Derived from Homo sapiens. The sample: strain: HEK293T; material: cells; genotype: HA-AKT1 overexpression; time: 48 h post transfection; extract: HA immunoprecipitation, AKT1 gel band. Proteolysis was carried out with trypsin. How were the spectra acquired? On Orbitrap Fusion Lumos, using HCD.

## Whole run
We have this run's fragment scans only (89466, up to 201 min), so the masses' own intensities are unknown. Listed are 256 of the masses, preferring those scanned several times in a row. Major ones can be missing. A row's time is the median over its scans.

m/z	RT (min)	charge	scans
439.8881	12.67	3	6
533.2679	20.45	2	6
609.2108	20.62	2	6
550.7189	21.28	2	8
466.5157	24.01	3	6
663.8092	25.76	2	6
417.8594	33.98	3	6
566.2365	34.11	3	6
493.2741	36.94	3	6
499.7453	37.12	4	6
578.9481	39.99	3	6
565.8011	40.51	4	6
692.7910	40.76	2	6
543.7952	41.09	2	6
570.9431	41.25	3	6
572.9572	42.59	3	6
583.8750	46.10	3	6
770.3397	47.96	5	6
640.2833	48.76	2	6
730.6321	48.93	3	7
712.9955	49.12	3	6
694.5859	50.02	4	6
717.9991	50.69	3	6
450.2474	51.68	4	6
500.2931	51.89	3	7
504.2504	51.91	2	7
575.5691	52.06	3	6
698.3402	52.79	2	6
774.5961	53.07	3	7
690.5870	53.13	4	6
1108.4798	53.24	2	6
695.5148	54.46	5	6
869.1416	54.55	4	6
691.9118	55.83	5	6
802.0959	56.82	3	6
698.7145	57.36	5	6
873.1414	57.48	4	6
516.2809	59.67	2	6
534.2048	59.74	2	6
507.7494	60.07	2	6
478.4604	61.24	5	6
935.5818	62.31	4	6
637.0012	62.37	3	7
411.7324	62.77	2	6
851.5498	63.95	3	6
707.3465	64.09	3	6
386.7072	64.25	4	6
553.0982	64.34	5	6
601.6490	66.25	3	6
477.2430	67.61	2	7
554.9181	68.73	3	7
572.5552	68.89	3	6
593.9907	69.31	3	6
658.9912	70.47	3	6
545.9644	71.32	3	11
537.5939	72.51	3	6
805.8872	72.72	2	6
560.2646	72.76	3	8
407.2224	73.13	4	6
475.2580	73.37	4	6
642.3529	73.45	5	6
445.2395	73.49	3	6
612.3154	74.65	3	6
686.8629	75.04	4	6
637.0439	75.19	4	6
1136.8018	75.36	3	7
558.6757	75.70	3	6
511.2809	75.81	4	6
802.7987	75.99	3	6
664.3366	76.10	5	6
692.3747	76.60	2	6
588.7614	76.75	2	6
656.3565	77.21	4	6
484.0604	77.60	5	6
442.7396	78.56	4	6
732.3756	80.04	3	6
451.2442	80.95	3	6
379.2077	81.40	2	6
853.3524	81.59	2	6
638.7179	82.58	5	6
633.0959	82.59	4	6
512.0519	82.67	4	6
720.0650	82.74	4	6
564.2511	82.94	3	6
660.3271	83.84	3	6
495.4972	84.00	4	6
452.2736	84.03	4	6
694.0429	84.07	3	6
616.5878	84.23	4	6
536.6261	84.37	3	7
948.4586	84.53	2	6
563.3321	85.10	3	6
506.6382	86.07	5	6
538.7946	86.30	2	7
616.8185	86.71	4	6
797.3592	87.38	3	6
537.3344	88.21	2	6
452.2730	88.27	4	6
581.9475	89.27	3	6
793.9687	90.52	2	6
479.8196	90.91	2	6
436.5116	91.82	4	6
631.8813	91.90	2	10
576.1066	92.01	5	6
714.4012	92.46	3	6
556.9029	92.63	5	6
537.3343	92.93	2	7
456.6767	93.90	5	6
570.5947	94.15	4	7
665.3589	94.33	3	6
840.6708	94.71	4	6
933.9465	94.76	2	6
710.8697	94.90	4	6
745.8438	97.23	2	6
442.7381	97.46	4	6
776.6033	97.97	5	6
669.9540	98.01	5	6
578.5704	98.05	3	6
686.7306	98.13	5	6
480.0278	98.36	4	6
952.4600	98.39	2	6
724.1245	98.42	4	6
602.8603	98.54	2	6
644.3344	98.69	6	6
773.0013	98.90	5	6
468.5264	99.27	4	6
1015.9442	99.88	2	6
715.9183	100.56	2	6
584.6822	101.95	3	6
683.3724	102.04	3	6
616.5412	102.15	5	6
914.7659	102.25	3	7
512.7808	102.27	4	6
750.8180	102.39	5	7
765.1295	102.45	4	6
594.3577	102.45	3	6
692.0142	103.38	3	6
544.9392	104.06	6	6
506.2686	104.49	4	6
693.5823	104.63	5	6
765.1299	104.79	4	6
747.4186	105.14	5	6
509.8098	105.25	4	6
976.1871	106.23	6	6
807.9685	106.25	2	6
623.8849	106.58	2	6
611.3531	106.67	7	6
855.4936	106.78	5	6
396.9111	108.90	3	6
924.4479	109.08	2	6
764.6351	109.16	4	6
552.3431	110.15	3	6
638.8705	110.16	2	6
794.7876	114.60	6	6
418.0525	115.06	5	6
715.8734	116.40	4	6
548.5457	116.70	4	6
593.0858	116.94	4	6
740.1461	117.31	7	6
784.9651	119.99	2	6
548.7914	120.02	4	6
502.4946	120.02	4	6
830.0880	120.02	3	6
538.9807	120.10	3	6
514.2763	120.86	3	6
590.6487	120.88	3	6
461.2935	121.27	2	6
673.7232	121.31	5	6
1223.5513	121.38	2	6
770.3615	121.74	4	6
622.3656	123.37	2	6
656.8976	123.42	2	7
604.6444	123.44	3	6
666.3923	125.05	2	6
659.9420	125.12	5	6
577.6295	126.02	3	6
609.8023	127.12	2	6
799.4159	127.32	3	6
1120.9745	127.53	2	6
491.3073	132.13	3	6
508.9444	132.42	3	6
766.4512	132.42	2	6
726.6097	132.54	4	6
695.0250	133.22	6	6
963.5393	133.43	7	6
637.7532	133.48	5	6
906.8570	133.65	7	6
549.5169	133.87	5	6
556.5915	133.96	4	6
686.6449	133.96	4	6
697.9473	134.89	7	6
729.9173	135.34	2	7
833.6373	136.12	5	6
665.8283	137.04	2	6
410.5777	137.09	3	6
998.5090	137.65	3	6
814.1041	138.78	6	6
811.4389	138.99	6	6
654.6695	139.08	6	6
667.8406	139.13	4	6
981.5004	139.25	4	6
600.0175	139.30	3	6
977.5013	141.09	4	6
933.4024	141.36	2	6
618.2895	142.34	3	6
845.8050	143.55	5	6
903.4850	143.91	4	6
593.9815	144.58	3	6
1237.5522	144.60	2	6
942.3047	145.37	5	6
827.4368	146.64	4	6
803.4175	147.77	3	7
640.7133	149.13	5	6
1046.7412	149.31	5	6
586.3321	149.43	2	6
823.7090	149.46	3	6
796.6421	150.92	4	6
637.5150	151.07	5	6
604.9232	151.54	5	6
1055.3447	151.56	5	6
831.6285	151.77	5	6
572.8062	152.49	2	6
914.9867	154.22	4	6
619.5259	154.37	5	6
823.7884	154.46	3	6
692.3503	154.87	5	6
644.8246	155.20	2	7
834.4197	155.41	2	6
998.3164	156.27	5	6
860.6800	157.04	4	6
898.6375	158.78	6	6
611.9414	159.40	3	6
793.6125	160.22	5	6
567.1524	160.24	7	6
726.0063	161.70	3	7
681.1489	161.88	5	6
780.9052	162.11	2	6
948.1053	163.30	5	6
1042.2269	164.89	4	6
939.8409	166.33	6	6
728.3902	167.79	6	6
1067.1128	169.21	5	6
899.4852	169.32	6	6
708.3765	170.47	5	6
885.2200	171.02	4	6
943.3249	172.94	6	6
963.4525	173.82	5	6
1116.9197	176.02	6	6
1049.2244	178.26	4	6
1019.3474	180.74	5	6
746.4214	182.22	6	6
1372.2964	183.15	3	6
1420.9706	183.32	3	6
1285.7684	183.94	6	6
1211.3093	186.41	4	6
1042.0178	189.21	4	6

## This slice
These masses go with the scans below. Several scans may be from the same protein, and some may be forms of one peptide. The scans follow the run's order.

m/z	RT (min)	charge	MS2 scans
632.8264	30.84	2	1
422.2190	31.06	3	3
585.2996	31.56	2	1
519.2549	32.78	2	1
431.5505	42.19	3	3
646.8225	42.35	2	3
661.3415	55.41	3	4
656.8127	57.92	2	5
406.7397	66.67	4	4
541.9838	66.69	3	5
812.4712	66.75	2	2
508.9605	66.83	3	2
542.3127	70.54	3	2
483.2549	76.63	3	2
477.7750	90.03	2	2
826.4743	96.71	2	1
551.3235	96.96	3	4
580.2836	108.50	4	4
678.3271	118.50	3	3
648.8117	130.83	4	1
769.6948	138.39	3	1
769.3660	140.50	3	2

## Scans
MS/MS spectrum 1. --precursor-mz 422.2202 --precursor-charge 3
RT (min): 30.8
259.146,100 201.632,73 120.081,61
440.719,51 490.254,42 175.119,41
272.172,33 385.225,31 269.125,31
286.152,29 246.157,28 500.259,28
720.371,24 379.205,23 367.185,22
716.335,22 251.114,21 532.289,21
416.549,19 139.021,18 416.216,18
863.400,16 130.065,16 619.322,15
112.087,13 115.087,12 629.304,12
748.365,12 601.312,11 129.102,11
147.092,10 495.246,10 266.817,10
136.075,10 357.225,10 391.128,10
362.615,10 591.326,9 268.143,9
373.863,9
Candidate sequences:
* ERVFSEDRAR (confidence 99%)
Source protein: RAC-alpha serine/threonine-protein kinase (AKT1, P31749)
Interpreted peaks: imm(R-17) at 112.087 | imm(F) at 120.081 | y(1) at 175.119 | y(3)^2 at 201.632 | y(2) at 246.157 | y(4)^2 at 259.146 | b(2)-18 at 268.143 | b(2)-17 at 269.125 | b(2) at 286.152 | a(3) at 357.225 | y(6)^2 at 367.185 | y(9)^3 at 379.205 | b(3) at 385.225 | precursor-18^3 at 416.216 | precursor-18^3 M+1 at 416.549 | y(7)^2 at 440.719 | y(8)^2 at 490.254 | y(4)-17 at 500.259 | b(4) at 532.289 | a(5) at 591.326 | b(5)-18 at 601.312 | b(5) at 619.322 | y(5)-17 at 629.304 | y(6)-17 at 716.335 | a(6) at 720.371 | b(6) at 748.365 | b(7) at 863.400

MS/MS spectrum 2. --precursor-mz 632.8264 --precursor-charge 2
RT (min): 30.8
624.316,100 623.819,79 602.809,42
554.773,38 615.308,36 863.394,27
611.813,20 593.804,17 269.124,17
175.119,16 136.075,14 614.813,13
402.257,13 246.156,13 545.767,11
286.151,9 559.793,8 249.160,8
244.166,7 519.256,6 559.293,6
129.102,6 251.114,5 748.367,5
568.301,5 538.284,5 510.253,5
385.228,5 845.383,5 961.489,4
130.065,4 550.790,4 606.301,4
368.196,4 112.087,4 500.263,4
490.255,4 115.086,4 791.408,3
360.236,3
Same neutral mass as scan 1, in a different charge state and at about the same time. Recurring here: that scan's b(2), b(6), b(7), y(1), y(2) and y(8)^2.
Candidate sequences:
* ERVFSEDRAR (confidence 99%)
Source protein: RAC-alpha serine/threonine-protein kinase (AKT1, P31749)
Interpreted peaks: imm(R-17) at 112.087 | y(1) at 175.119 | y(2) at 246.156 | b(2)-17 at 269.124 | b(2) at 286.151 | b(3)-17 at 368.196 | y(3)-17 at 385.228 | y(3) at 402.257 | y(8)^2 at 490.255 | y(4)-17 at 500.263 | b(8)^2 at 510.253 | b(9)^2 at 545.767 | y(9)-18^2 at 559.293 | y(9)-17^2 at 559.793 | y(9)^2 at 568.301 | precursor-18^2 at 623.819 | precursor-17^2 at 624.316 | b(6) at 748.367 | b(7)-18 at 845.383 | b(7) at 863.394 | y(8)-18 at 961.489

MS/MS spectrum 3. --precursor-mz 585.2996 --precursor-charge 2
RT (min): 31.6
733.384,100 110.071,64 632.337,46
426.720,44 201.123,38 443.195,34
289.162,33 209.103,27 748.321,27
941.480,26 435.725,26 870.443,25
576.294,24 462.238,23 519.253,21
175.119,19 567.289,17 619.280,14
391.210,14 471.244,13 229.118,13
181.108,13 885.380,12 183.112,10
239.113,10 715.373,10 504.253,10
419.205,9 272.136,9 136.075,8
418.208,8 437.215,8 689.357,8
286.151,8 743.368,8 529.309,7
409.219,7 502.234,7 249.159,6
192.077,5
Candidate sequences:
* EVAHTLTENR (confidence 99%)
Source protein: RAC-alpha serine/threonine-protein kinase (AKT1, P31749)
Interpreted peaks: imm(H) at 110.071 | y(1) at 175.119 | AH-28 internal at 181.108 | a(2) at 201.123 | AH internal at 209.103 | b(2) at 229.118 | HT internal at 239.113 | y(2)-17 at 272.136 | y(2) at 289.162 | a(4) at 409.219 | y(3) at 418.208 | b(4)-18 at 419.205 | y(7)-18^2 at 426.720 | y(7)^2 at 435.725 | b(4) at 437.215 | y(8)-18^2 at 462.238 | y(8)^2 at 471.244 | y(4) at 519.253 | precursor-18^2 at 576.294 | y(5) at 632.337 | y(6)-18 at 715.373 | y(6) at 733.384 | y(7) at 870.443 | y(8) at 941.480

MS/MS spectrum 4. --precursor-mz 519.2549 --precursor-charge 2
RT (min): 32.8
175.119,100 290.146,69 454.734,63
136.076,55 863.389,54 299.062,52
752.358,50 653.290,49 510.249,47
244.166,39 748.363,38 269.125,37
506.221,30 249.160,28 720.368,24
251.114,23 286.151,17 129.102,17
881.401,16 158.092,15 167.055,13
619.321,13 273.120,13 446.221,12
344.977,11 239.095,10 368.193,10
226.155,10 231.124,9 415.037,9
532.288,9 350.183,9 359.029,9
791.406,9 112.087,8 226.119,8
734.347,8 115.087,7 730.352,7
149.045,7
Compared with scan 2, this peptide measures about 227.14 Da lighter. The peaks in common include that scan's b(2), b(6), b(7) and y(1). Shifted by that mass, divided by the ion's charge: that scan's y(9)^2 to 454.734 (y(7)^2 here).
Candidate sequences:
* ERVFSEDR (confidence 99%)
Source protein: RAC-alpha serine/threonine-protein kinase (AKT1, P31749) (or a close relative)
Interpreted peaks: imm(R-17) at 112.087 | y(1)-17 at 158.092 | y(1) at 175.119 | b(2)-17 at 269.125 | y(2)-17 at 273.120 | b(2) at 286.151 | y(2) at 290.146 | b(3)-17 at 368.193 | y(7)-17^2 at 446.221 | y(7)^2 at 454.734 | y(4) at 506.221 | precursor-18^2 at 510.249 | b(4) at 532.288 | b(5) at 619.321 | y(5) at 653.290 | a(6) at 720.368 | b(6)-18 at 730.352 | y(6)-18 at 734.347 | b(6) at 748.363 | y(6) at 752.358 | b(7) at 863.389

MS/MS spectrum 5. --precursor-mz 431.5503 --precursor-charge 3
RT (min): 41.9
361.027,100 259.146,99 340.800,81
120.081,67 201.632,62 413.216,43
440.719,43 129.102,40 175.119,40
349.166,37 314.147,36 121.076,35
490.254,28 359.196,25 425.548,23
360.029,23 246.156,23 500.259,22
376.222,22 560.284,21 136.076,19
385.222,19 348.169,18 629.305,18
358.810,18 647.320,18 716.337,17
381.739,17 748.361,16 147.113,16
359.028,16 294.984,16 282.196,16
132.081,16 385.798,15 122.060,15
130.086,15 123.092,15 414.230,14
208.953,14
Against scan 1, this peptide measures about 27.99 Da heavier. The peaks in common include scan 1's y(1), y(2), y(3)^2, y(4)^2, y(7)^2 and y(8)^2. Shifted by that mass: that scan's b(2) to 314.147, b(3) to 413.216, b(4) to 560.284, b(5) to 647.320.
Candidate sequences:
* (fo)-ERVFSEDRAR (confidence 75%)
Source protein: RAC-alpha serine/threonine-protein kinase (AKT1, P31749), if the peptide is right
Interpreted peaks: imm(F) at 120.081 | y(1) at 175.119 | y(3)^2 at 201.632 | y(2) at 246.156 | y(4)^2 at 259.146 | b(2) at 314.147 | a(3) at 385.222 | b(3) at 413.216 | precursor-18^3 at 425.548 | y(7)^2 at 440.719 | y(8)^2 at 490.254 | y(4)-17 at 500.259 | b(4) at 560.284 | b(5)-18 at 629.305 | b(5) at 647.320 | y(6)-17 at 716.337

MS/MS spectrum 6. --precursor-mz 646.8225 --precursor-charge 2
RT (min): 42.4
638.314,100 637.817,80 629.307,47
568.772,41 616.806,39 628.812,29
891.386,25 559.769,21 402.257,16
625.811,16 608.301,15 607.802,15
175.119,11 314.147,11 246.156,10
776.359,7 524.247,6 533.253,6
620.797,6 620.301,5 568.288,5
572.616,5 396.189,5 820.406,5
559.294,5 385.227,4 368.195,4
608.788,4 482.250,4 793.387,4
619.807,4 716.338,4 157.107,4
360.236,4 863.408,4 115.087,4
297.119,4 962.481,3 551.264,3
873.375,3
Compared with scan 1, this peptide measures about 27.99 Da heavier. Recurring here: that scan's y(1) and y(2). Shifted by that mass: that scan's b(2) to 314.147, b(6) to 776.359, b(7) to 891.386.
Candidate sequences:
* (fo)-ERVFSEDRAR (confidence 80%)
Source protein: RAC-alpha serine/threonine-protein kinase (AKT1, P31749), if the peptide is right
Interpreted peaks: y(1)-18 at 157.107 | y(1) at 175.119 | y(2) at 246.156 | b(2)-17 at 297.119 | b(2) at 314.147 | y(3)-17 at 385.227 | b(3)-17 at 396.189 | y(3) at 402.257 | b(8)^2 at 524.247 | y(9)-18^2 at 559.294 | b(9)^2 at 559.769 | b(5)-18 at 629.307 | precursor-18^2 at 637.817 | precursor-17^2 at 638.314 | y(6)-17 at 716.338 | b(6) at 776.359 | y(7)-17 at 863.408 | b(7)-18 at 873.375 | b(7) at 891.386

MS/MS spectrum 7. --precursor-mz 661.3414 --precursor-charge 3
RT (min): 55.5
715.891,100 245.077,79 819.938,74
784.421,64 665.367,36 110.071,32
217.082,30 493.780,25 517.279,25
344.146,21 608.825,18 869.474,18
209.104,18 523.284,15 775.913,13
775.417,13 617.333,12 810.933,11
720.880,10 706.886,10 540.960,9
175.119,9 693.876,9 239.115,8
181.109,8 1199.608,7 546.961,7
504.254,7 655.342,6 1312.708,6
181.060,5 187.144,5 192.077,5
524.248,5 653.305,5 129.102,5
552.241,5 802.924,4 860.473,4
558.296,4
Candidate sequences:
* DEVAHTLTENRVLQNSR (confidence 99%)
Source protein: RAC-alpha serine/threonine-protein kinase (AKT1, P31749)
Interpreted peaks: imm(H) at 110.071 | y(1) at 175.119 | AH-28 internal at 181.109 | AH internal at 209.104 | a(2) at 217.082 | HT internal at 239.115 | b(2) at 245.077 | b(3) at 344.146 | y(8)^2 at 493.780 | y(4) at 504.254 | a(5) at 524.248 | y(14)^3 at 546.961 | b(5) at 552.241 | y(9)^2 at 558.296 | y(10)^2 at 608.825 | y(5) at 617.333 | precursor-18^3 at 655.342 | y(11)^2 at 665.367 | y(12)-18^2 at 706.886 | y(12)^2 at 715.891 | y(13)-18^2 at 775.417 | y(13)-17^2 at 775.913 | y(13)^2 at 784.421 | y(14)-18^2 at 810.933 | y(14)^2 at 819.938 | y(15)-18^2 at 860.473 | y(15)^2 at 869.474 | y(10)-17 at 1199.608 | y(11)-17 at 1312.708

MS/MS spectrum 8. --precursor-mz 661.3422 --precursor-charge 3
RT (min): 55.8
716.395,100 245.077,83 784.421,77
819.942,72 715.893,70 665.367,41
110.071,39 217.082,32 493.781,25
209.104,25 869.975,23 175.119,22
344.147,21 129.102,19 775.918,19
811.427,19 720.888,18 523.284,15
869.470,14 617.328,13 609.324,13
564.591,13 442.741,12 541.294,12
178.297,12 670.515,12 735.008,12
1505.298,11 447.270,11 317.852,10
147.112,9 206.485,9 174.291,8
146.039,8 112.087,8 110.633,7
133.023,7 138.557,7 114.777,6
Same precursor as scan 7 and at about the same time. Recurring here: that scan's y(1), y(5), y(8)^2, y(11)^2, y(12)^2, y(13)^2, y(14)^2 and y(15)^2.
Candidate sequences:
* DEVAHTLTENRVLQNSR (confidence 99%)
Source protein: RAC-alpha serine/threonine-protein kinase (AKT1, P31749)
Interpreted peaks: imm(H) at 110.071 | imm(R-17) at 112.087 | y(1) at 175.119 | AH internal at 209.104 | a(2) at 217.082 | b(2) at 245.077 | b(3) at 344.147 | y(8)^2 at 493.781 | y(5) at 617.328 | y(11)^2 at 665.367 | y(12)^2 at 715.893 | y(6) at 716.395 | y(13)-17^2 at 775.918 | y(13)^2 at 784.421 | y(14)-17^2 at 811.427 | y(14)^2 at 819.942 | y(15)^2 at 869.470 | y(15)^2 M+1 at 869.975

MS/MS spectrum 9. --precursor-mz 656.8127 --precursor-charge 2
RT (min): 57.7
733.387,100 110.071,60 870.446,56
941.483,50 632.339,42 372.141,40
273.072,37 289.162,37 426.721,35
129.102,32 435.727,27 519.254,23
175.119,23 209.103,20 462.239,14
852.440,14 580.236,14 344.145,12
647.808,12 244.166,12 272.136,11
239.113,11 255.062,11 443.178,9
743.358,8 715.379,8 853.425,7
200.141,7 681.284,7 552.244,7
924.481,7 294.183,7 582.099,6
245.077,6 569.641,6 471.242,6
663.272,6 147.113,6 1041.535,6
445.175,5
Relative to scan 3, this peptide measures about 143.03 Da heavier. Shared peaks include scan 3's y(2), y(4), y(5), y(6), y(7), y(7)^2, y(8) and y(8)^2. Shifted by that mass: scan 3's b(2) to 372.141 (b(3) here), b(4) to 580.236 (b(5) here).
Candidate sequences:
* (fo)-DEVAHTLTENR (confidence 90%)
Source protein: RAC-alpha serine/threonine-protein kinase (AKT1, P31749)
Interpreted peaks: imm(H) at 110.071 | y(1) at 175.119 | AH internal at 209.103 | HT internal at 239.113 | a(2) at 245.077 | b(2)-18 at 255.062 | y(2)-17 at 272.136 | b(2) at 273.072 | y(2) at 289.162 | a(3) at 344.145 | b(3) at 372.141 | y(7)-18^2 at 426.721 | y(7)^2 at 435.727 | b(4) at 443.178 | y(8)-18^2 at 462.239 | y(8)^2 at 471.242 | y(4) at 519.254 | a(5) at 552.244 | b(5) at 580.236 | y(5) at 632.339 | precursor-18^2 at 647.808 | b(6)-18 at 663.272 | b(6) at 681.284 | y(6)-18 at 715.379 | y(6) at 733.387 | y(7)-18 at 852.440 | y(7)-17 at 853.425 | y(7) at 870.446 | y(8) at 941.483

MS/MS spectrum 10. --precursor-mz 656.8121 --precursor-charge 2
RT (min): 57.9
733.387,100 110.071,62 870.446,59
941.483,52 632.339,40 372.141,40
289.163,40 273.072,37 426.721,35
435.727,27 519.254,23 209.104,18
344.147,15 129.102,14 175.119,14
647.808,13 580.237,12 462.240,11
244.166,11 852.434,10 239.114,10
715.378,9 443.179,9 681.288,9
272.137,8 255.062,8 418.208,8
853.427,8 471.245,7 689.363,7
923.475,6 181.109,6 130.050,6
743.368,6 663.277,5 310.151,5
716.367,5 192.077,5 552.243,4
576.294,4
The same precursor as scan 9 and at about the same time. Shared peaks include scan 9's y(2), y(4), y(5), y(6), y(7), y(7)^2, y(8) and y(8)^2.
Candidate sequences:
* (fo)-DEVAHTLTENR (confidence 90%)
Source protein: RAC-alpha serine/threonine-protein kinase (AKT1, P31749)
Interpreted peaks: imm(H) at 110.071 | y(1) at 175.119 | AH-28 internal at 181.109 | AH internal at 209.104 | HT internal at 239.114 | b(2)-18 at 255.062 | y(2)-17 at 272.137 | b(2) at 273.072 | y(2) at 289.163 | AHT internal at 310.151 | a(3) at 344.147 | b(3) at 372.141 | y(3) at 418.208 | y(7)-18^2 at 426.721 | y(7)^2 at 435.727 | b(4) at 443.179 | y(8)-18^2 at 462.240 | y(8)^2 at 471.245 | y(4) at 519.254 | a(5) at 552.243 | y(10)-18^2 at 576.294 | b(5) at 580.237 | y(5) at 632.339 | precursor-18^2 at 647.808 | b(6)-18 at 663.277 | b(6) at 681.288 | y(6)-18 at 715.378 | y(6) at 733.387 | y(7)-18 at 852.434 | y(7)-17 at 853.427 | y(7) at 870.446 | y(8)-18 at 923.475 | y(8) at 941.483

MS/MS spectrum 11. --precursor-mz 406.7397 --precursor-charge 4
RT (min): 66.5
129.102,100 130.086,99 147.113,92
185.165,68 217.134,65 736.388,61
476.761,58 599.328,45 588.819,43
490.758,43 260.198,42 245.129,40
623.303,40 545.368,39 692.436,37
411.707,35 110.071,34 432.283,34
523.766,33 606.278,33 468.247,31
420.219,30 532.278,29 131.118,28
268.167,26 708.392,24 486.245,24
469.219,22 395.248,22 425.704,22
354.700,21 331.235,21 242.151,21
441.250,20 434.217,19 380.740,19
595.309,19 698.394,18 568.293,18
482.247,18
Candidate sequences:
* VLQNSRHPFLTALK (confidence 99%)
Source protein: RAC-alpha serine/threonine-protein kinase (AKT1, P31749)
Interpreted peaks: imm(H) at 110.071 | y(1)-18 at 129.102 | y(1)-17 at 130.086 | y(1) at 147.113 | a(2) at 185.165 | y(2) at 260.198 | y(3) at 331.235 | y(7)^2 at 395.248 | y(4) at 432.283 | QNSR internal at 486.245 | y(5) at 545.368 | y(6) at 692.436 | b(6) at 698.394

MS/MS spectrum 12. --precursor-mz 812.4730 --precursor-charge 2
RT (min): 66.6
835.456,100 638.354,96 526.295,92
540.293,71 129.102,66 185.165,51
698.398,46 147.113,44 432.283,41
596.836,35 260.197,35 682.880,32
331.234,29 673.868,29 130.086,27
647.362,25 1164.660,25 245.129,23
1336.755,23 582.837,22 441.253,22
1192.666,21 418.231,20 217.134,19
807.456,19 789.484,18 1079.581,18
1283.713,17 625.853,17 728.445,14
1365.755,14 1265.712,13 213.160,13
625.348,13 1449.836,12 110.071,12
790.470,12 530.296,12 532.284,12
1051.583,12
Same neutral mass as scan 11, at another charge and at about the same time. Shared peaks include scan 11's b(6), y(1), y(2), y(3) and y(4).
Candidate sequences:
* VLQNSRHPFLTALK (confidence 99%)
Source protein: RAC-alpha serine/threonine-protein kinase (AKT1, P31749)
Interpreted peaks: imm(H) at 110.071 | y(1)-18 at 129.102 | y(1)-17 at 130.086 | y(1) at 147.113 | a(2) at 185.165 | b(2) at 213.160 | PF-28 internal at 217.134 | PF internal at 245.129 | y(2) at 260.197 | y(3) at 331.234 | b(7)^2 at 418.231 | y(4) at 432.283 | PFLTA internal at 530.296 | b(9)^2 at 540.293 | b(10)^2 at 596.836 | b(11)-18^2 at 638.354 | b(11)^2 at 647.362 | b(12)-18^2 at 673.868 | b(12)^2 at 682.880 | b(6) at 698.398 | y(7) at 789.484 | a(7) at 807.456 | b(7) at 835.456 | a(9) at 1051.583 | b(9) at 1079.581 | a(10) at 1164.660 | b(10) at 1192.666 | y(11)-18 at 1265.712 | y(11) at 1283.713

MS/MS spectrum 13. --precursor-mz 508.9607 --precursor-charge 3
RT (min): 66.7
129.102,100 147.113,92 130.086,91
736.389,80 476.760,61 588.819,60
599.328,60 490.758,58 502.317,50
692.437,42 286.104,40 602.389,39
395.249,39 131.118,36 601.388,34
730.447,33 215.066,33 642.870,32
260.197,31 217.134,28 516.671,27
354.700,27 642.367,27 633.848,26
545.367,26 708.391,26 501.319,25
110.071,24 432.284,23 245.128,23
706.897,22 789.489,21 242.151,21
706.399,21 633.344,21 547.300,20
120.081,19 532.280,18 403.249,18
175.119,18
Compared with scan 11, the neutral mass is about 99.07 Da lighter. Shared peaks include scan 11's y(1), y(2), y(4), y(5), y(6) and y(7)^2. Moved by the same mass: that scan's b(6) to 599.328 (b(5) here).
Candidate sequences:
* LQNSRHPFLTALK (confidence 98%)
Source protein: RAC-alpha serine/threonine-protein kinase (AKT1, P31749)
Interpreted peaks: imm(H) at 110.071 | imm(F) at 120.081 | y(1)-18 at 129.102 | y(1)-17 at 130.086 | y(1) at 147.113 | PF-28 internal at 217.134 | b(2) at 242.151 | PF internal at 245.128 | y(2) at 260.197 | y(7)^2 at 395.249 | y(4) at 432.284 | b(8)^2 at 490.758 | y(5) at 545.367 | b(9)^2 at 547.300 | b(10)-18^2 at 588.819 | b(5) at 599.328 | b(11)^2 at 633.344 | y(11)-17^2 at 633.848 | y(11)^2 at 642.367 | y(11)^2 M+1 at 642.870 | y(6) at 692.437 | y(12)^2 at 706.399 | y(12)^2 M+1 at 706.897 | a(6) at 708.391 | b(6) at 736.389 | y(7) at 789.489

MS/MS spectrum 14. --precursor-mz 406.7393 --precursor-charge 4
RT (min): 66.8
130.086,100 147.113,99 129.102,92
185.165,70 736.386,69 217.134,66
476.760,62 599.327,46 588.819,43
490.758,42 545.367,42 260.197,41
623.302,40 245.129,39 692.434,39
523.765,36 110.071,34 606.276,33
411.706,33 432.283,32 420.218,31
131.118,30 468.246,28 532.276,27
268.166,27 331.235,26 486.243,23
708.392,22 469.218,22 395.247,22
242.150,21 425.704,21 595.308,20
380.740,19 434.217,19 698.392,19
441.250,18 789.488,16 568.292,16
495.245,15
The same precursor as scan 11 and at about the same time. Recurring here: that scan's b(6), y(1), y(2), y(3), y(4), y(5), y(6) and y(7)^2.
Candidate sequences:
* VLQNSRHPFLTALK (confidence 99%)
Source protein: RAC-alpha serine/threonine-protein kinase (AKT1, P31749)
Interpreted peaks: imm(H) at 110.071 | y(1)-18 at 129.102 | y(1)-17 at 130.086 | y(1) at 147.113 | a(2) at 185.165 | y(2) at 260.197 | y(3) at 331.235 | y(7)^2 at 395.247 | y(4) at 432.283 | QNSR internal at 486.243 | NSRH internal at 495.245 | y(5) at 545.367 | y(6) at 692.434 | b(6) at 698.392 | y(7) at 789.488

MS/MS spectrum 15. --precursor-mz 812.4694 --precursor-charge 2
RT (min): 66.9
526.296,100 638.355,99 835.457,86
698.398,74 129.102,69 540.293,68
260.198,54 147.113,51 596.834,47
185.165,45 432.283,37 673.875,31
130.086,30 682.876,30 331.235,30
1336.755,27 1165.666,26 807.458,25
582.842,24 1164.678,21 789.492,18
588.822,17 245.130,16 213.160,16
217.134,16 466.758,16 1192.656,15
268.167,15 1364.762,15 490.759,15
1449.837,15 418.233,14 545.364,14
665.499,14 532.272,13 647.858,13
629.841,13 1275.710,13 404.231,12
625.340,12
Same neutral mass as scan 14, at another charge and at about the same time. Shared peaks include that scan's b(6), y(1), y(2), y(3), y(4), y(5) and y(7).
Candidate sequences:
* VLQNSRHPFLTALK (confidence 99%)
Source protein: RAC-alpha serine/threonine-protein kinase (AKT1, P31749)
Interpreted peaks: y(1)-18 at 129.102 | y(1)-17 at 130.086 | y(1) at 147.113 | a(2) at 185.165 | b(2) at 213.160 | PF-28 internal at 217.134 | PF internal at 245.130 | y(2) at 260.198 | y(3) at 331.235 | b(7)^2 at 418.233 | y(4) at 432.283 | b(8)^2 at 466.758 | b(9)^2 at 540.293 | y(5) at 545.364 | b(10)^2 at 596.834 | b(11)-18^2 at 638.355 | b(12)-18^2 at 673.875 | b(12)^2 at 682.876 | b(6) at 698.398 | y(7) at 789.492 | a(7) at 807.458 | b(7) at 835.457 | b(10) at 1192.656 | b(11)-18 at 1275.710 | a(12) at 1336.755 | b(12) at 1364.762

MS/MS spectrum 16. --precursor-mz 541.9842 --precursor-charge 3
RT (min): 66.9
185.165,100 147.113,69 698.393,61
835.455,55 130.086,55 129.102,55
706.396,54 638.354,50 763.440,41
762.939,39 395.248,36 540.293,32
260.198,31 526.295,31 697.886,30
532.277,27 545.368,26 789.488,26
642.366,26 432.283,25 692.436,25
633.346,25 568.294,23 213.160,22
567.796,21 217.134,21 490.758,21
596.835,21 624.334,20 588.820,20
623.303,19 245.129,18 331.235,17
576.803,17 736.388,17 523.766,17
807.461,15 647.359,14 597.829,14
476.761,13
The same neutral mass as scan 12, in a different charge state and at about the same time. Recurring here: that scan's b(9)^2, b(10)^2, b(11)^2, y(1), y(2), y(3), y(4) and y(7).
Candidate sequences:
* VLQNSRHPFLTALK (confidence 99%)
Source protein: RAC-alpha serine/threonine-protein kinase (AKT1, P31749)
Interpreted peaks: y(1)-18 at 129.102 | y(1)-17 at 130.086 | y(1) at 147.113 | a(2) at 185.165 | b(2) at 213.160 | PF-28 internal at 217.134 | PF internal at 245.129 | y(2) at 260.198 | y(3) at 331.235 | y(7)^2 at 395.248 | y(4) at 432.283 | b(9)^2 at 540.293 | y(5) at 545.368 | b(10)^2 at 596.835 | b(11)-18^2 at 638.354 | y(11)^2 at 642.366 | b(11)^2 at 647.359 | y(6) at 692.436 | y(12)-17^2 at 697.886 | b(6) at 698.393 | y(12)^2 at 706.396 | y(13)^2 at 762.939 | y(13)^2 M+1 at 763.440 | y(7) at 789.488 | a(7) at 807.461 | b(7) at 835.455

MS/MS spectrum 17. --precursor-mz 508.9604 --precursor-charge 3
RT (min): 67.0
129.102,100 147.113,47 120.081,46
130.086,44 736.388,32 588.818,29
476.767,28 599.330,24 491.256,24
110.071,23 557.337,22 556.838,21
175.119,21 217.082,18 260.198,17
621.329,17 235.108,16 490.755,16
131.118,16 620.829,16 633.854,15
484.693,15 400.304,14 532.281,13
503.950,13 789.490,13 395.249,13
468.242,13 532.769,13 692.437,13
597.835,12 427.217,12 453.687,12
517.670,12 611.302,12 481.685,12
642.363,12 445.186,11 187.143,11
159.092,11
Same precursor as scan 13 and at about the same time. Recurring here: scan 13's b(6), b(8)^2, y(1), y(2), y(6), y(7), y(7)^2 and y(11)^2.
Candidate sequences:
* LQNSRHPFLTALK (confidence 99%)
Source protein: RAC-alpha serine/threonine-protein kinase (AKT1, P31749)
Interpreted peaks: imm(H) at 110.071 | imm(F) at 120.081 | y(1)-18 at 129.102 | y(1)-17 at 130.086 | y(1) at 147.113 | y(2) at 260.198 | y(7)^2 at 395.249 | b(8)^2 at 490.755 | b(10)-18^2 at 588.818 | b(5) at 599.330 | y(11)-17^2 at 633.854 | y(11)^2 at 642.363 | y(6) at 692.437 | b(6) at 736.388 | y(7) at 789.490

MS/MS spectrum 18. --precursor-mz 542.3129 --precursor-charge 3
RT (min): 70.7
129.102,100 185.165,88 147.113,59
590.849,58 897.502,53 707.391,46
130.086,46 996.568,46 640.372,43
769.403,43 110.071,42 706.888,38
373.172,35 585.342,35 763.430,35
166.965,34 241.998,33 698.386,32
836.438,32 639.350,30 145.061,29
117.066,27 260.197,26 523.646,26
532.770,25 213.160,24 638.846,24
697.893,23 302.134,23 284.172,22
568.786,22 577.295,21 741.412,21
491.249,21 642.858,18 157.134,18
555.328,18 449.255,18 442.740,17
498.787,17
Compared with scan 12, this peptide measures about 0.99 Da heavier. The peaks in common include that scan's b(2), y(1) and y(2). Shifted by that mass: that scan's b(7) to 836.438.
Candidate sequences:
* VLQN(deam)SRHPFLTALK (confidence 98%)
Source protein: RAC-alpha serine/threonine-protein kinase (AKT1, P31749)
Interpreted peaks: imm(H) at 110.071 | y(1)-18 at 129.102 | y(1)-17 at 130.086 | y(1) at 147.113 | a(2) at 185.165 | b(2) at 213.160 | y(2) at 260.197 | y(10)^2 at 585.342 | b(11)-18^2 at 638.846 | b(11)-18^2 M+1 at 639.350 | y(11)^2 at 642.858 | y(12)^2 at 706.888 | y(12)^2 M+1 at 707.391 | y(13)^2 at 763.430 | b(7) at 836.438

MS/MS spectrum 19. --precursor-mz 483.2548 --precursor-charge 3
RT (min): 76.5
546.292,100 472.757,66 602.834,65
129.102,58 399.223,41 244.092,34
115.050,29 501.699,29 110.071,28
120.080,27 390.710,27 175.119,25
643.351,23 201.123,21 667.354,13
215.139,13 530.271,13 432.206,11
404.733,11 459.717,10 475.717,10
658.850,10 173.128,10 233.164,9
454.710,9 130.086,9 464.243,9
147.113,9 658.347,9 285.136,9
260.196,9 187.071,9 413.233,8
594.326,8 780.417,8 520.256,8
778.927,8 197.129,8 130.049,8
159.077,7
Candidate sequences:
* GGELFFHLSRER (confidence 99%)
Source protein: RAC-alpha serine/threonine-protein kinase (AKT1, P31749) (or a close relative)
Interpreted peaks: imm(H) at 110.071 | b(2) at 115.050 | imm(F) at 120.080 | GE-28 internal at 159.077 | LS-28 internal at 173.128 | y(1) at 175.119 | GE internal at 187.071 | LS internal at 201.123 | b(3) at 244.092 | FH internal at 285.136 | y(6)-17^2 at 390.710 | y(6)^2 at 399.223 | FFH internal at 432.206 | y(7)-17^2 at 464.243 | y(7)^2 at 472.757 | y(4)-17 at 530.271 | y(8)^2 at 546.292 | y(9)-17^2 at 594.326 | y(9)^2 at 602.834 | y(5)-17 at 643.351 | y(10)-18^2 at 658.347 | y(10)-18^2 M+1 at 658.850 | y(10)^2 at 667.354 | y(6)-17 at 780.417

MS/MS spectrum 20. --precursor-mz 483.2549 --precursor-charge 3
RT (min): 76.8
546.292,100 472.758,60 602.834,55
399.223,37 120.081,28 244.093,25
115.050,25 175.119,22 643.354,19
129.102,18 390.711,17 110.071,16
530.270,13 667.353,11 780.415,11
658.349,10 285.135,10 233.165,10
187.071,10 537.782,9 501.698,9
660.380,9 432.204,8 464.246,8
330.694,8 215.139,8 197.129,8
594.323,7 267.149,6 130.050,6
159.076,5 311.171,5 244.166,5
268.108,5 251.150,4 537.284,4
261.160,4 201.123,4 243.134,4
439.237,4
The same precursor as scan 19 and at about the same time. Shared peaks include that scan's b(2), b(3), y(1), y(6)^2, y(7)^2, y(8)^2, y(9)^2 and y(10)^2.
Candidate sequences:
* GGELFFHLSRER (confidence 99%)
Source protein: RAC-alpha serine/threonine-protein kinase (AKT1, P31749) (or a close relative)
Interpreted peaks: imm(H) at 110.071 | b(2) at 115.050 | imm(F) at 120.081 | GE-28 internal at 159.076 | y(1) at 175.119 | GE internal at 187.071 | LS internal at 201.123 | EL-28 internal at 215.139 | LF-28 internal at 233.165 | EL internal at 243.134 | b(3) at 244.093 | HL internal at 251.150 | LF internal at 261.160 | FH internal at 285.135 | y(5)^2 at 330.694 | y(6)-17^2 at 390.711 | y(6)^2 at 399.223 | FFH internal at 432.204 | y(7)-17^2 at 464.246 | y(7)^2 at 472.758 | y(4)-17 at 530.270 | y(8)-18^2 at 537.284 | y(8)-17^2 at 537.782 | y(8)^2 at 546.292 | y(9)-17^2 at 594.323 | y(9)^2 at 602.834 | y(5)-17 at 643.354 | y(10)-18^2 at 658.349 | y(5) at 660.380 | y(10)^2 at 667.353 | y(6)-17 at 780.415

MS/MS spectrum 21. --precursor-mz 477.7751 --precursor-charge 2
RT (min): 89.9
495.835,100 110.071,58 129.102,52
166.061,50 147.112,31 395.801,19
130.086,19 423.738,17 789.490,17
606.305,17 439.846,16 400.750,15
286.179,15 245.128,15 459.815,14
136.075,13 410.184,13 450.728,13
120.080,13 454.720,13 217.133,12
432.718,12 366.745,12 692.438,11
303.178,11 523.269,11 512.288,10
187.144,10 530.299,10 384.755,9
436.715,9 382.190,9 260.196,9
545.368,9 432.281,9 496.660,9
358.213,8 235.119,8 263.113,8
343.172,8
Compared with scan 17, this peptide measures about 570.32 Da lighter. The peaks in common include scan 17's y(1), y(2), y(6) and y(7). Moved by the same mass: that scan's b(6) to 166.061 (b(1) here).
Candidate sequences:
* (fo)-HPFLTALK (confidence 90%)
Source protein: RAC-alpha serine/threonine-protein kinase (AKT1, P31749) (or a close relative)
Interpreted peaks: imm(H) at 110.071 | imm(F) at 120.080 | y(1)-18 at 129.102 | y(1)-17 at 130.086 | y(1) at 147.112 | b(1) at 166.061 | PF-28 internal at 217.133 | a(2) at 235.119 | PF internal at 245.128 | y(2) at 260.196 | b(2) at 263.113 | PFL internal at 358.213 | a(3) at 382.190 | b(3) at 410.184 | y(4) at 432.281 | b(4) at 523.269 | PFLTA internal at 530.299 | y(5) at 545.368 | b(5)-18 at 606.305 | y(6) at 692.438 | y(7) at 789.490

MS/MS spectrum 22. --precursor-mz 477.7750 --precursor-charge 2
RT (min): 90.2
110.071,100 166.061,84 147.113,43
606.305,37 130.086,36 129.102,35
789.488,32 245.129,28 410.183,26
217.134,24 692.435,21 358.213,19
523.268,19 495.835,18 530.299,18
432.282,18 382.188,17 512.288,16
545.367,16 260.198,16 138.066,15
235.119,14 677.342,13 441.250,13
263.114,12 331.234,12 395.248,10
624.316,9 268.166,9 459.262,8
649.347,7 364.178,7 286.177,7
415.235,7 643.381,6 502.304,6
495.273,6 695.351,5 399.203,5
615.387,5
Same precursor as scan 21 and at about the same time. The peaks in common include scan 21's b(3), b(4), y(1), y(2), y(4), y(5), y(6) and y(7).
Candidate sequences:
* (fo)-HPFLTALK (confidence 90%)
Source protein: RAC-alpha serine/threonine-protein kinase (AKT1, P31749) (or a close relative)
Interpreted peaks: imm(H) at 110.071 | y(1)-18 at 129.102 | y(1)-17 at 130.086 | a(1) at 138.066 | y(1) at 147.113 | b(1) at 166.061 | PF-28 internal at 217.134 | a(2) at 235.119 | PF internal at 245.129 | y(2) at 260.198 | b(2) at 263.114 | LTA-18 internal at 268.166 | LTA internal at 286.177 | y(3) at 331.234 | PFL internal at 358.213 | a(3) at 382.188 | y(7)^2 at 395.248 | b(3) at 410.183 | y(4) at 432.282 | PFLT internal at 459.262 | a(4) at 495.273 | b(4) at 523.268 | PFLTA internal at 530.299 | y(5) at 545.367 | b(5)-18 at 606.305 | b(5) at 624.316 | PFLTAL internal at 643.381 | b(6)-18 at 677.342 | y(6) at 692.435 | b(6) at 695.351 | y(7) at 789.488

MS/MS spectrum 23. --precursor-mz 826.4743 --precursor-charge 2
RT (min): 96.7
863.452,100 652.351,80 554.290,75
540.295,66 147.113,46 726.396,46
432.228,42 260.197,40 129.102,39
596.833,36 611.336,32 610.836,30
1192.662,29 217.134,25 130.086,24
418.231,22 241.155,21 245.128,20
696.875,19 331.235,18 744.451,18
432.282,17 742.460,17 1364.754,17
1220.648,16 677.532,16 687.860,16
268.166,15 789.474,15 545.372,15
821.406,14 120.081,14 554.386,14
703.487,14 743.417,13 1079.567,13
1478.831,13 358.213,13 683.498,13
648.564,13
Against scan 12, the neutral mass is about 28.00 Da heavier. Shared peaks include scan 12's y(1), y(2), y(3) and y(4). Moved by the same mass, divided by the ion's charge: that scan's b(2) to 241.155, b(6) to 726.396, b(7) to 863.452, b(7)^2 to 432.228, b(9)^2 to 554.290.
Candidate sequences:
* (fo)-VLQNSRHPFLTALK (confidence 90%)
Source protein: RAC-alpha serine/threonine-protein kinase (AKT1, P31749)
Interpreted peaks: imm(F) at 120.081 | y(1)-18 at 129.102 | y(1)-17 at 130.086 | y(1) at 147.113 | PF-28 internal at 217.134 | b(2) at 241.155 | PF internal at 245.128 | y(2) at 260.197 | y(3) at 331.235 | PFL internal at 358.213 | b(7)^2 at 432.228 | y(4) at 432.282 | y(5) at 545.372 | b(9)^2 at 554.290 | b(10)^2 at 610.836 | b(10)^2 M+1 at 611.336 | b(11)-18^2 at 652.351 | b(12)-18^2 at 687.860 | b(12)^2 at 696.875 | b(6) at 726.396 | b(7) at 863.452 | a(10) at 1192.662 | b(10) at 1220.648

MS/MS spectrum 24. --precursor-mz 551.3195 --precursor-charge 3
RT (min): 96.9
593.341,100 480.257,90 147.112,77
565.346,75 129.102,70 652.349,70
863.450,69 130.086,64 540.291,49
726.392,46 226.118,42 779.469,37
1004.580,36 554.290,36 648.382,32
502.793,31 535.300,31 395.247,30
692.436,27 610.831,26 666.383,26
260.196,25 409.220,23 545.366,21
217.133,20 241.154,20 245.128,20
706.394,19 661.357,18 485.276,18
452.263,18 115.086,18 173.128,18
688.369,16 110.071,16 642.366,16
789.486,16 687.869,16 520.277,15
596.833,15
The same neutral mass as scan 23, in a different charge state and at about the same time. The peaks in common include scan 23's b(2), b(6), b(7), b(9)^2, b(10)^2, y(1), y(2) and y(5).
Candidate sequences:
* (fo)-VLQNSRHPFLTALK (confidence 90%)
Source protein: RAC-alpha serine/threonine-protein kinase (AKT1, P31749)
Interpreted peaks: imm(H) at 110.071 | y(1)-18 at 129.102 | y(1)-17 at 130.086 | y(1) at 147.112 | PF-28 internal at 217.133 | b(2) at 241.154 | PF internal at 245.128 | y(2) at 260.196 | y(7)^2 at 395.247 | y(5) at 545.366 | b(9)^2 at 554.290 | b(10)^2 at 610.831 | y(11)^2 at 642.366 | b(11)-18^2 at 652.349 | b(11)^2 at 661.357 | b(12)-18^2 at 687.869 | b(12)-18^2 M+1 at 688.369 | y(6) at 692.436 | y(12)^2 at 706.394 | b(6) at 726.392 | y(7) at 789.486 | b(7) at 863.450

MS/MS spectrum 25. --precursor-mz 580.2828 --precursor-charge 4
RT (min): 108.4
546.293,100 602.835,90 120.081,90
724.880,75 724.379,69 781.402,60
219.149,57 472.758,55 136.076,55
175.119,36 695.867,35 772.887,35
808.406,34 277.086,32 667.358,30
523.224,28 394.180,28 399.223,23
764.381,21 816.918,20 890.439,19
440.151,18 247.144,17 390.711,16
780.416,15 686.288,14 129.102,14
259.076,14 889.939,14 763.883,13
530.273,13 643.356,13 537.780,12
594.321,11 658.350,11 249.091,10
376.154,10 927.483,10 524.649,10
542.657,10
Compared with scan 20, the neutral mass is about 870.36 Da heavier. The peaks in common include that scan's y(1), y(6)^2, y(7)^2, y(8)^2, y(9)^2 and y(10)^2.
Candidate sequences:
* FVM(ox)EYANGGELFFHLSRER (confidence 99%)
Source protein: RAC-alpha serine/threonine-protein kinase (AKT1, P31749) (or a close relative)
Interpreted peaks: imm(F) at 120.081 | imm(Y) at 136.076 | y(1) at 175.119 | a(2) at 219.149 | b(2) at 247.144 | M(ox)E-28 internal at 249.091 | M(ox)E-18 internal at 259.076 | M(ox)E internal at 277.086 | VM(ox)E internal at 376.154 | y(6)-17^2 at 390.711 | b(3) at 394.180 | y(6)^2 at 399.223 | M(ox)EY internal at 440.151 | y(7)^2 at 472.758 | b(4) at 523.224 | y(4)-17 at 530.273 | y(8)-17^2 at 537.780 | y(8)^2 at 546.293 | y(9)-17^2 at 594.321 | y(9)^2 at 602.835 | y(5)-17 at 643.356 | y(10)-18^2 at 658.350 | y(10)^2 at 667.358 | b(5) at 686.288 | y(11)^2 at 695.867 | y(12)^2 at 724.379 | y(12)^2 M+1 at 724.880 | y(13)-17^2 at 772.887 | y(6)-17 at 780.416 | y(13)^2 at 781.402 | y(14)-17^2 at 808.406 | y(14)^2 at 816.918 | y(15)-17^2 at 889.939 | y(15)-17^2 M+1 at 890.439 | y(7)-17 at 927.483

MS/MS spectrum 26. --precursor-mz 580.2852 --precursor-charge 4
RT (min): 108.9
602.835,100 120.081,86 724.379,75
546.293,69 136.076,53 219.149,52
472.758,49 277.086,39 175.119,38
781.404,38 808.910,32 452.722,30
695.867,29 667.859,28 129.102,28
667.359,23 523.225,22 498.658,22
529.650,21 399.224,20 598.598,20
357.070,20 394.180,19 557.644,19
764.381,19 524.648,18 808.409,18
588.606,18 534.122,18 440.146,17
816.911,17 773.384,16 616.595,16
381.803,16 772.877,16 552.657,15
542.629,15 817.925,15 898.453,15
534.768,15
The same precursor as scan 25. Recurring here: that scan's y(7)^2, y(8)^2, y(9)^2, y(10)^2, y(11)^2, y(12)^2, y(13)^2 and y(14)^2.
Candidate sequences:
* FVM(ox)EYANGGELFFHLSRER (confidence 99%)
Source protein: RAC-alpha serine/threonine-protein kinase (AKT1, P31749) (or a close relative)
Interpreted peaks: imm(F) at 120.081 | imm(Y) at 136.076 | y(1) at 175.119 | a(2) at 219.149 | M(ox)E internal at 277.086 | b(3) at 394.180 | y(6)^2 at 399.224 | y(7)^2 at 472.758 | b(4) at 523.225 | y(8)^2 at 546.293 | y(9)^2 at 602.835 | y(10)^2 at 667.359 | y(10)^2 M+1 at 667.859 | y(11)^2 at 695.867 | y(12)^2 at 724.379 | y(13)^2 at 781.404 | y(14)-17^2 at 808.409 | y(14)-17^2 M+1 at 808.910 | y(14)^2 at 816.911 | y(15)^2 at 898.453

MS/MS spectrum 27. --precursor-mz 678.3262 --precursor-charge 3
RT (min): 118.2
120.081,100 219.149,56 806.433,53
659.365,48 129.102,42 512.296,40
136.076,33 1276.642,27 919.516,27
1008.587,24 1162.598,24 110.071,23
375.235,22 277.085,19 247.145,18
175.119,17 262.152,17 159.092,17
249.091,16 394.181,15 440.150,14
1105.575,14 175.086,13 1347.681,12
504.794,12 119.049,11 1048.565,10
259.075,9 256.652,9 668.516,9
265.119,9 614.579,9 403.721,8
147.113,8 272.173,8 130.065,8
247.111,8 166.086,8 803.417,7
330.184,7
Compared with scan 25, this peptide measures about 285.15 Da lighter. Shared peaks include that scan's b(2), b(3) and y(1). Moved by the same mass, divided by the ion's charge: that scan's y(6)^2 to 256.652 (y(4)^2 here), y(7)^2 to 330.184 (y(5)^2 here), y(8)^2 to 403.721 (y(6)^2 here).
Candidate sequences:
* FVM(ox)EYANGGELFFHLSR (confidence 99%)
Source protein: RAC-alpha serine/threonine-protein kinase (AKT1, P31749) (or a close relative)
Interpreted peaks: imm(H) at 110.071 | imm(F) at 120.081 | imm(Y) at 136.076 | y(1) at 175.119 | a(2) at 219.149 | VM(ox) internal at 247.111 | b(2) at 247.145 | M(ox)E-28 internal at 249.091 | y(4)^2 at 256.652 | M(ox)E-18 internal at 259.075 | y(2) at 262.152 | M(ox)E internal at 277.085 | y(5)^2 at 330.184 | y(3) at 375.235 | b(3) at 394.181 | y(6)^2 at 403.721 | M(ox)EY internal at 440.150 | y(4) at 512.296 | y(5) at 659.365 | y(6) at 806.433 | y(7) at 919.516 | y(8) at 1048.565 | y(9) at 1105.575 | y(10) at 1162.598 | y(11) at 1276.642 | y(12) at 1347.681

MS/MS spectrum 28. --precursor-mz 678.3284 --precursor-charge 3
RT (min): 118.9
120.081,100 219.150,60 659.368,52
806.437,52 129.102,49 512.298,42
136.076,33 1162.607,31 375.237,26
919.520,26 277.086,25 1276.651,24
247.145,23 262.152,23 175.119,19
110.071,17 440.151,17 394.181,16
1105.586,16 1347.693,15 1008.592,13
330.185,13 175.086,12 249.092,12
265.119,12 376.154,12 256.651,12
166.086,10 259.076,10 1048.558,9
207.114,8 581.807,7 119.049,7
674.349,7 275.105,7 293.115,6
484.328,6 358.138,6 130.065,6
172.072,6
The same precursor as scan 27. Shared peaks include that scan's y(5)^2, y(6), y(7), y(8), y(9), y(10), y(11) and y(12).
Candidate sequences:
* FVM(ox)EYANGGELFFHLSR (confidence 99%)
Source protein: RAC-alpha serine/threonine-protein kinase (AKT1, P31749) (or a close relative)
Interpreted peaks: imm(H) at 110.071 | imm(F) at 120.081 | imm(Y) at 136.076 | NG internal at 172.072 | y(1) at 175.119 | a(2) at 219.150 | b(2) at 247.145 | M(ox)E-28 internal at 249.092 | y(4)^2 at 256.651 | M(ox)E-18 internal at 259.076 | y(2) at 262.152 | EY-28 internal at 265.119 | EY-18 internal at 275.105 | M(ox)E internal at 277.086 | EY internal at 293.115 | y(5)^2 at 330.185 | NGGE internal at 358.138 | y(3) at 375.237 | VM(ox)E internal at 376.154 | b(3) at 394.181 | M(ox)EY internal at 440.151 | y(4) at 512.298 | y(10)^2 at 581.807 | y(5) at 659.368 | y(12)^2 at 674.349 | y(6) at 806.437 | y(7) at 919.520 | y(8) at 1048.558 | y(9) at 1105.586 | y(10) at 1162.607 | y(11) at 1276.651 | y(12) at 1347.693

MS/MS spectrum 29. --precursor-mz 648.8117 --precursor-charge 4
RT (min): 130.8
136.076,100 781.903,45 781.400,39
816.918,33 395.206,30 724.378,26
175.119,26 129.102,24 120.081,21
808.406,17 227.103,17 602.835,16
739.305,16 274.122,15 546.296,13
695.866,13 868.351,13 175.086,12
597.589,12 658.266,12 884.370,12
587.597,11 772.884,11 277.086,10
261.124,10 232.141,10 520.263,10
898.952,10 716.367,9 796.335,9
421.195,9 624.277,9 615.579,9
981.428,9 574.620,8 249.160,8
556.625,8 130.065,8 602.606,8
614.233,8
Candidate sequences:
* LC(cam)FVM(ox)EYANGGELFFHLSRER isolated at M+1 (confidence 98%)
Source protein: RAC-alpha serine/threonine-protein kinase (AKT1, P31749) (or a close relative)
Interpreted peaks: imm(F) at 120.081 | imm(Y) at 136.076 | y(1) at 175.119 | b(2) at 274.122 | M(ox)E internal at 277.086 | b(3) at 421.195 | b(4) at 520.263 | y(8)^2 at 546.296 | y(9)^2 at 602.835 | y(11)^2 at 695.866 | y(12)^2 at 724.378 | y(13)-17^2 at 772.884 | y(13)^2 at 781.400 | y(13)^2 M+1 at 781.903 | b(6) at 796.335 | y(14)-17^2 at 808.406 | y(14)^2 at 816.918

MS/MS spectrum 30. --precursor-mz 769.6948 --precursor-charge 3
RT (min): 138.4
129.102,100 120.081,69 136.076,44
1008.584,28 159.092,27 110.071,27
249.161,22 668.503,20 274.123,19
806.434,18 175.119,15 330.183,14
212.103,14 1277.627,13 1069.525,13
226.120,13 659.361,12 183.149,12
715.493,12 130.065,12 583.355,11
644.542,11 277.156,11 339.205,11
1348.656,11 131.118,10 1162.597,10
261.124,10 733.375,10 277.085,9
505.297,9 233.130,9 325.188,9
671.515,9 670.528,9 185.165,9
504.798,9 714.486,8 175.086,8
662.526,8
Relative to scan 28, this peptide measures about 274.10 Da heavier. The peaks in common include scan 28's y(1), y(5), y(5)^2, y(6) and y(10).
Candidate sequences:
* LC(cam)FVM(ox)EYAN(deam)GGELFFHLSR (confidence 90%)
Source protein: RAC-alpha serine/threonine-protein kinase (AKT1, P31749) (or a close relative)
Interpreted peaks: imm(H) at 110.071 | imm(F) at 120.081 | imm(Y) at 136.076 | y(1) at 175.119 | b(2) at 274.123 | y(5)^2 at 330.183 | y(5) at 659.361 | y(6) at 806.434 | y(10) at 1162.597 | y(11) at 1277.627 | y(12) at 1348.656

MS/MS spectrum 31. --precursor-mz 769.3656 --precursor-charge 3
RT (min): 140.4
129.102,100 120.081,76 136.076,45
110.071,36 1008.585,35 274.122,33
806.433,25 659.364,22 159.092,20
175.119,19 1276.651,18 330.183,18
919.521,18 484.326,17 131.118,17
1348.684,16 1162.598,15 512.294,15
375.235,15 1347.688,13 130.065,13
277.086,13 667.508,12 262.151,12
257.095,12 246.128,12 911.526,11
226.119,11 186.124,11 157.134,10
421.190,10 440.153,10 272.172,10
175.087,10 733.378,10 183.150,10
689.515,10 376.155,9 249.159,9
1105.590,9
Relative to scan 30, this peptide measures about 0.99 Da lighter. The peaks in common include scan 30's b(2), y(1), y(5), y(5)^2, y(6) and y(10). Shifted by that mass: that scan's y(11) to 1276.651, y(12) to 1347.688.
Candidate sequences:
* LC(cam)FVM(ox)EYANGGELFFHLSR (confidence 99%)
Source protein: RAC-alpha serine/threonine-protein kinase (AKT1, P31749) (or a close relative)
Interpreted peaks: imm(H) at 110.071 | imm(F) at 120.081 | imm(Y) at 136.076 | y(1) at 175.119 | a(2) at 246.128 | y(2) at 262.151 | b(2) at 274.122 | M(ox)E internal at 277.086 | y(5)^2 at 330.183 | y(3) at 375.235 | VM(ox)E internal at 376.155 | b(3) at 421.190 | y(4) at 512.294 | y(5) at 659.364 | y(6) at 806.433 | y(7) at 919.521 | y(9) at 1105.590 | y(10) at 1162.598 | y(11) at 1276.651 | y(12) at 1347.688 | y(12) M+1 at 1348.684

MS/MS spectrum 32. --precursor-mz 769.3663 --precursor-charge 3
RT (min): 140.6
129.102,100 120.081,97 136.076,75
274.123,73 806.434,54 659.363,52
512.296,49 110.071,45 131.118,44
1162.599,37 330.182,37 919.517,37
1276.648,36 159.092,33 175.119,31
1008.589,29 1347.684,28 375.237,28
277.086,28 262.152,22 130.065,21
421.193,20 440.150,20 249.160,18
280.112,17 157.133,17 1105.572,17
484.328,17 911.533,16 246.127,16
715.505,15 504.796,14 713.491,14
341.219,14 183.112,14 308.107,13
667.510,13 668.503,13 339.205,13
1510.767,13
Same precursor as scan 31 and at about the same time. The peaks in common include that scan's y(5), y(5)^2, y(6), y(7), y(9), y(10), y(11) and y(12).
Candidate sequences:
* LC(cam)FVM(ox)EYANGGELFFHLSR (confidence 99%)
Source protein: RAC-alpha serine/threonine-protein kinase (AKT1, P31749) (or a close relative)
Interpreted peaks: imm(H) at 110.071 | imm(F) at 120.081 | imm(Y) at 136.076 | y(1) at 175.119 | a(2) at 246.127 | y(2) at 262.152 | b(2) at 274.123 | M(ox)E internal at 277.086 | C(cam)F-28 internal at 280.112 | C(cam)F internal at 308.107 | y(5)^2 at 330.182 | y(3) at 375.237 | b(3) at 421.193 | M(ox)EY internal at 440.150 | y(4) at 512.296 | y(5) at 659.363 | y(6) at 806.434 | y(7) at 919.517 | y(9) at 1105.572 | y(10) at 1162.599 | y(11) at 1276.648 | y(12) at 1347.684

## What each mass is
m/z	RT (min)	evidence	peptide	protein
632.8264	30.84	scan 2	ERVFSEDRAR	AKT1
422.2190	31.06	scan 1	ERVFSEDRAR	AKT1
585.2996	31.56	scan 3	EVAHTLTENR	AKT1
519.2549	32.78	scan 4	ERVFSEDR	AKT1 (or a close relative)
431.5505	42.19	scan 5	(fo)-ERVFSEDRAR (uncertain)	AKT1, if the peptide is right
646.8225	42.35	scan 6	(fo)-ERVFSEDRAR (uncertain)	AKT1, if the peptide is right
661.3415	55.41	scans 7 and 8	DEVAHTLTENRVLQNSR	AKT1
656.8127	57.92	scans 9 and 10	(fo)-DEVAHTLTENR	AKT1
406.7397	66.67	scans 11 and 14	VLQNSRHPFLTALK	AKT1
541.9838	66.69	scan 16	VLQNSRHPFLTALK	AKT1
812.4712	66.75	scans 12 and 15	VLQNSRHPFLTALK	AKT1
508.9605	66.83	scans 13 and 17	LQNSRHPFLTALK	AKT1
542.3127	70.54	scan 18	VLQN(deam)SRHPFLTALK	AKT1
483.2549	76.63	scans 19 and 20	GGELFFHLSRER	AKT1 (or a close relative)
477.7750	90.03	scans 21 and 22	(fo)-HPFLTALK	AKT1 (or a close relative)
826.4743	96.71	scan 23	(fo)-VLQNSRHPFLTALK	AKT1
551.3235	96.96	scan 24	(fo)-VLQNSRHPFLTALK	AKT1
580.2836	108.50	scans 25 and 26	FVM(ox)EYANGGELFFHLSRER	AKT1 (or a close relative)
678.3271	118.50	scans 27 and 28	FVM(ox)EYANGGELFFHLSR	AKT1 (or a close relative)
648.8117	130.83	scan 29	LC(cam)FVM(ox)EYANGGELFFHLSRER isolated at M+1	AKT1 (or a close relative)
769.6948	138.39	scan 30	LC(cam)FVM(ox)EYAN(deam)GGELFFHLSR	AKT1 (or a close relative)
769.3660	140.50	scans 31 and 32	LC(cam)FVM(ox)EYANGGELFFHLSR	AKT1 (or a close relative)

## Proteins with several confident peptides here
- Scans 1, 2, 3, 4, 7, 8, 9, 10, 11, 12, 13, 14, 15, 16, 17, 18, 19, 20, 21, 22, 23, 24, 25, 26, 27, 28, 29, 30, 31 and 32: 13 peptides of RAC-alpha serine/threonine-protein kinase (AKT1, P31749). These scans cover residues 190-214 and 223-251 of its 480 residues. 7 of the peptides could also come from a close relative. Scans 5 and 6 may belong here too.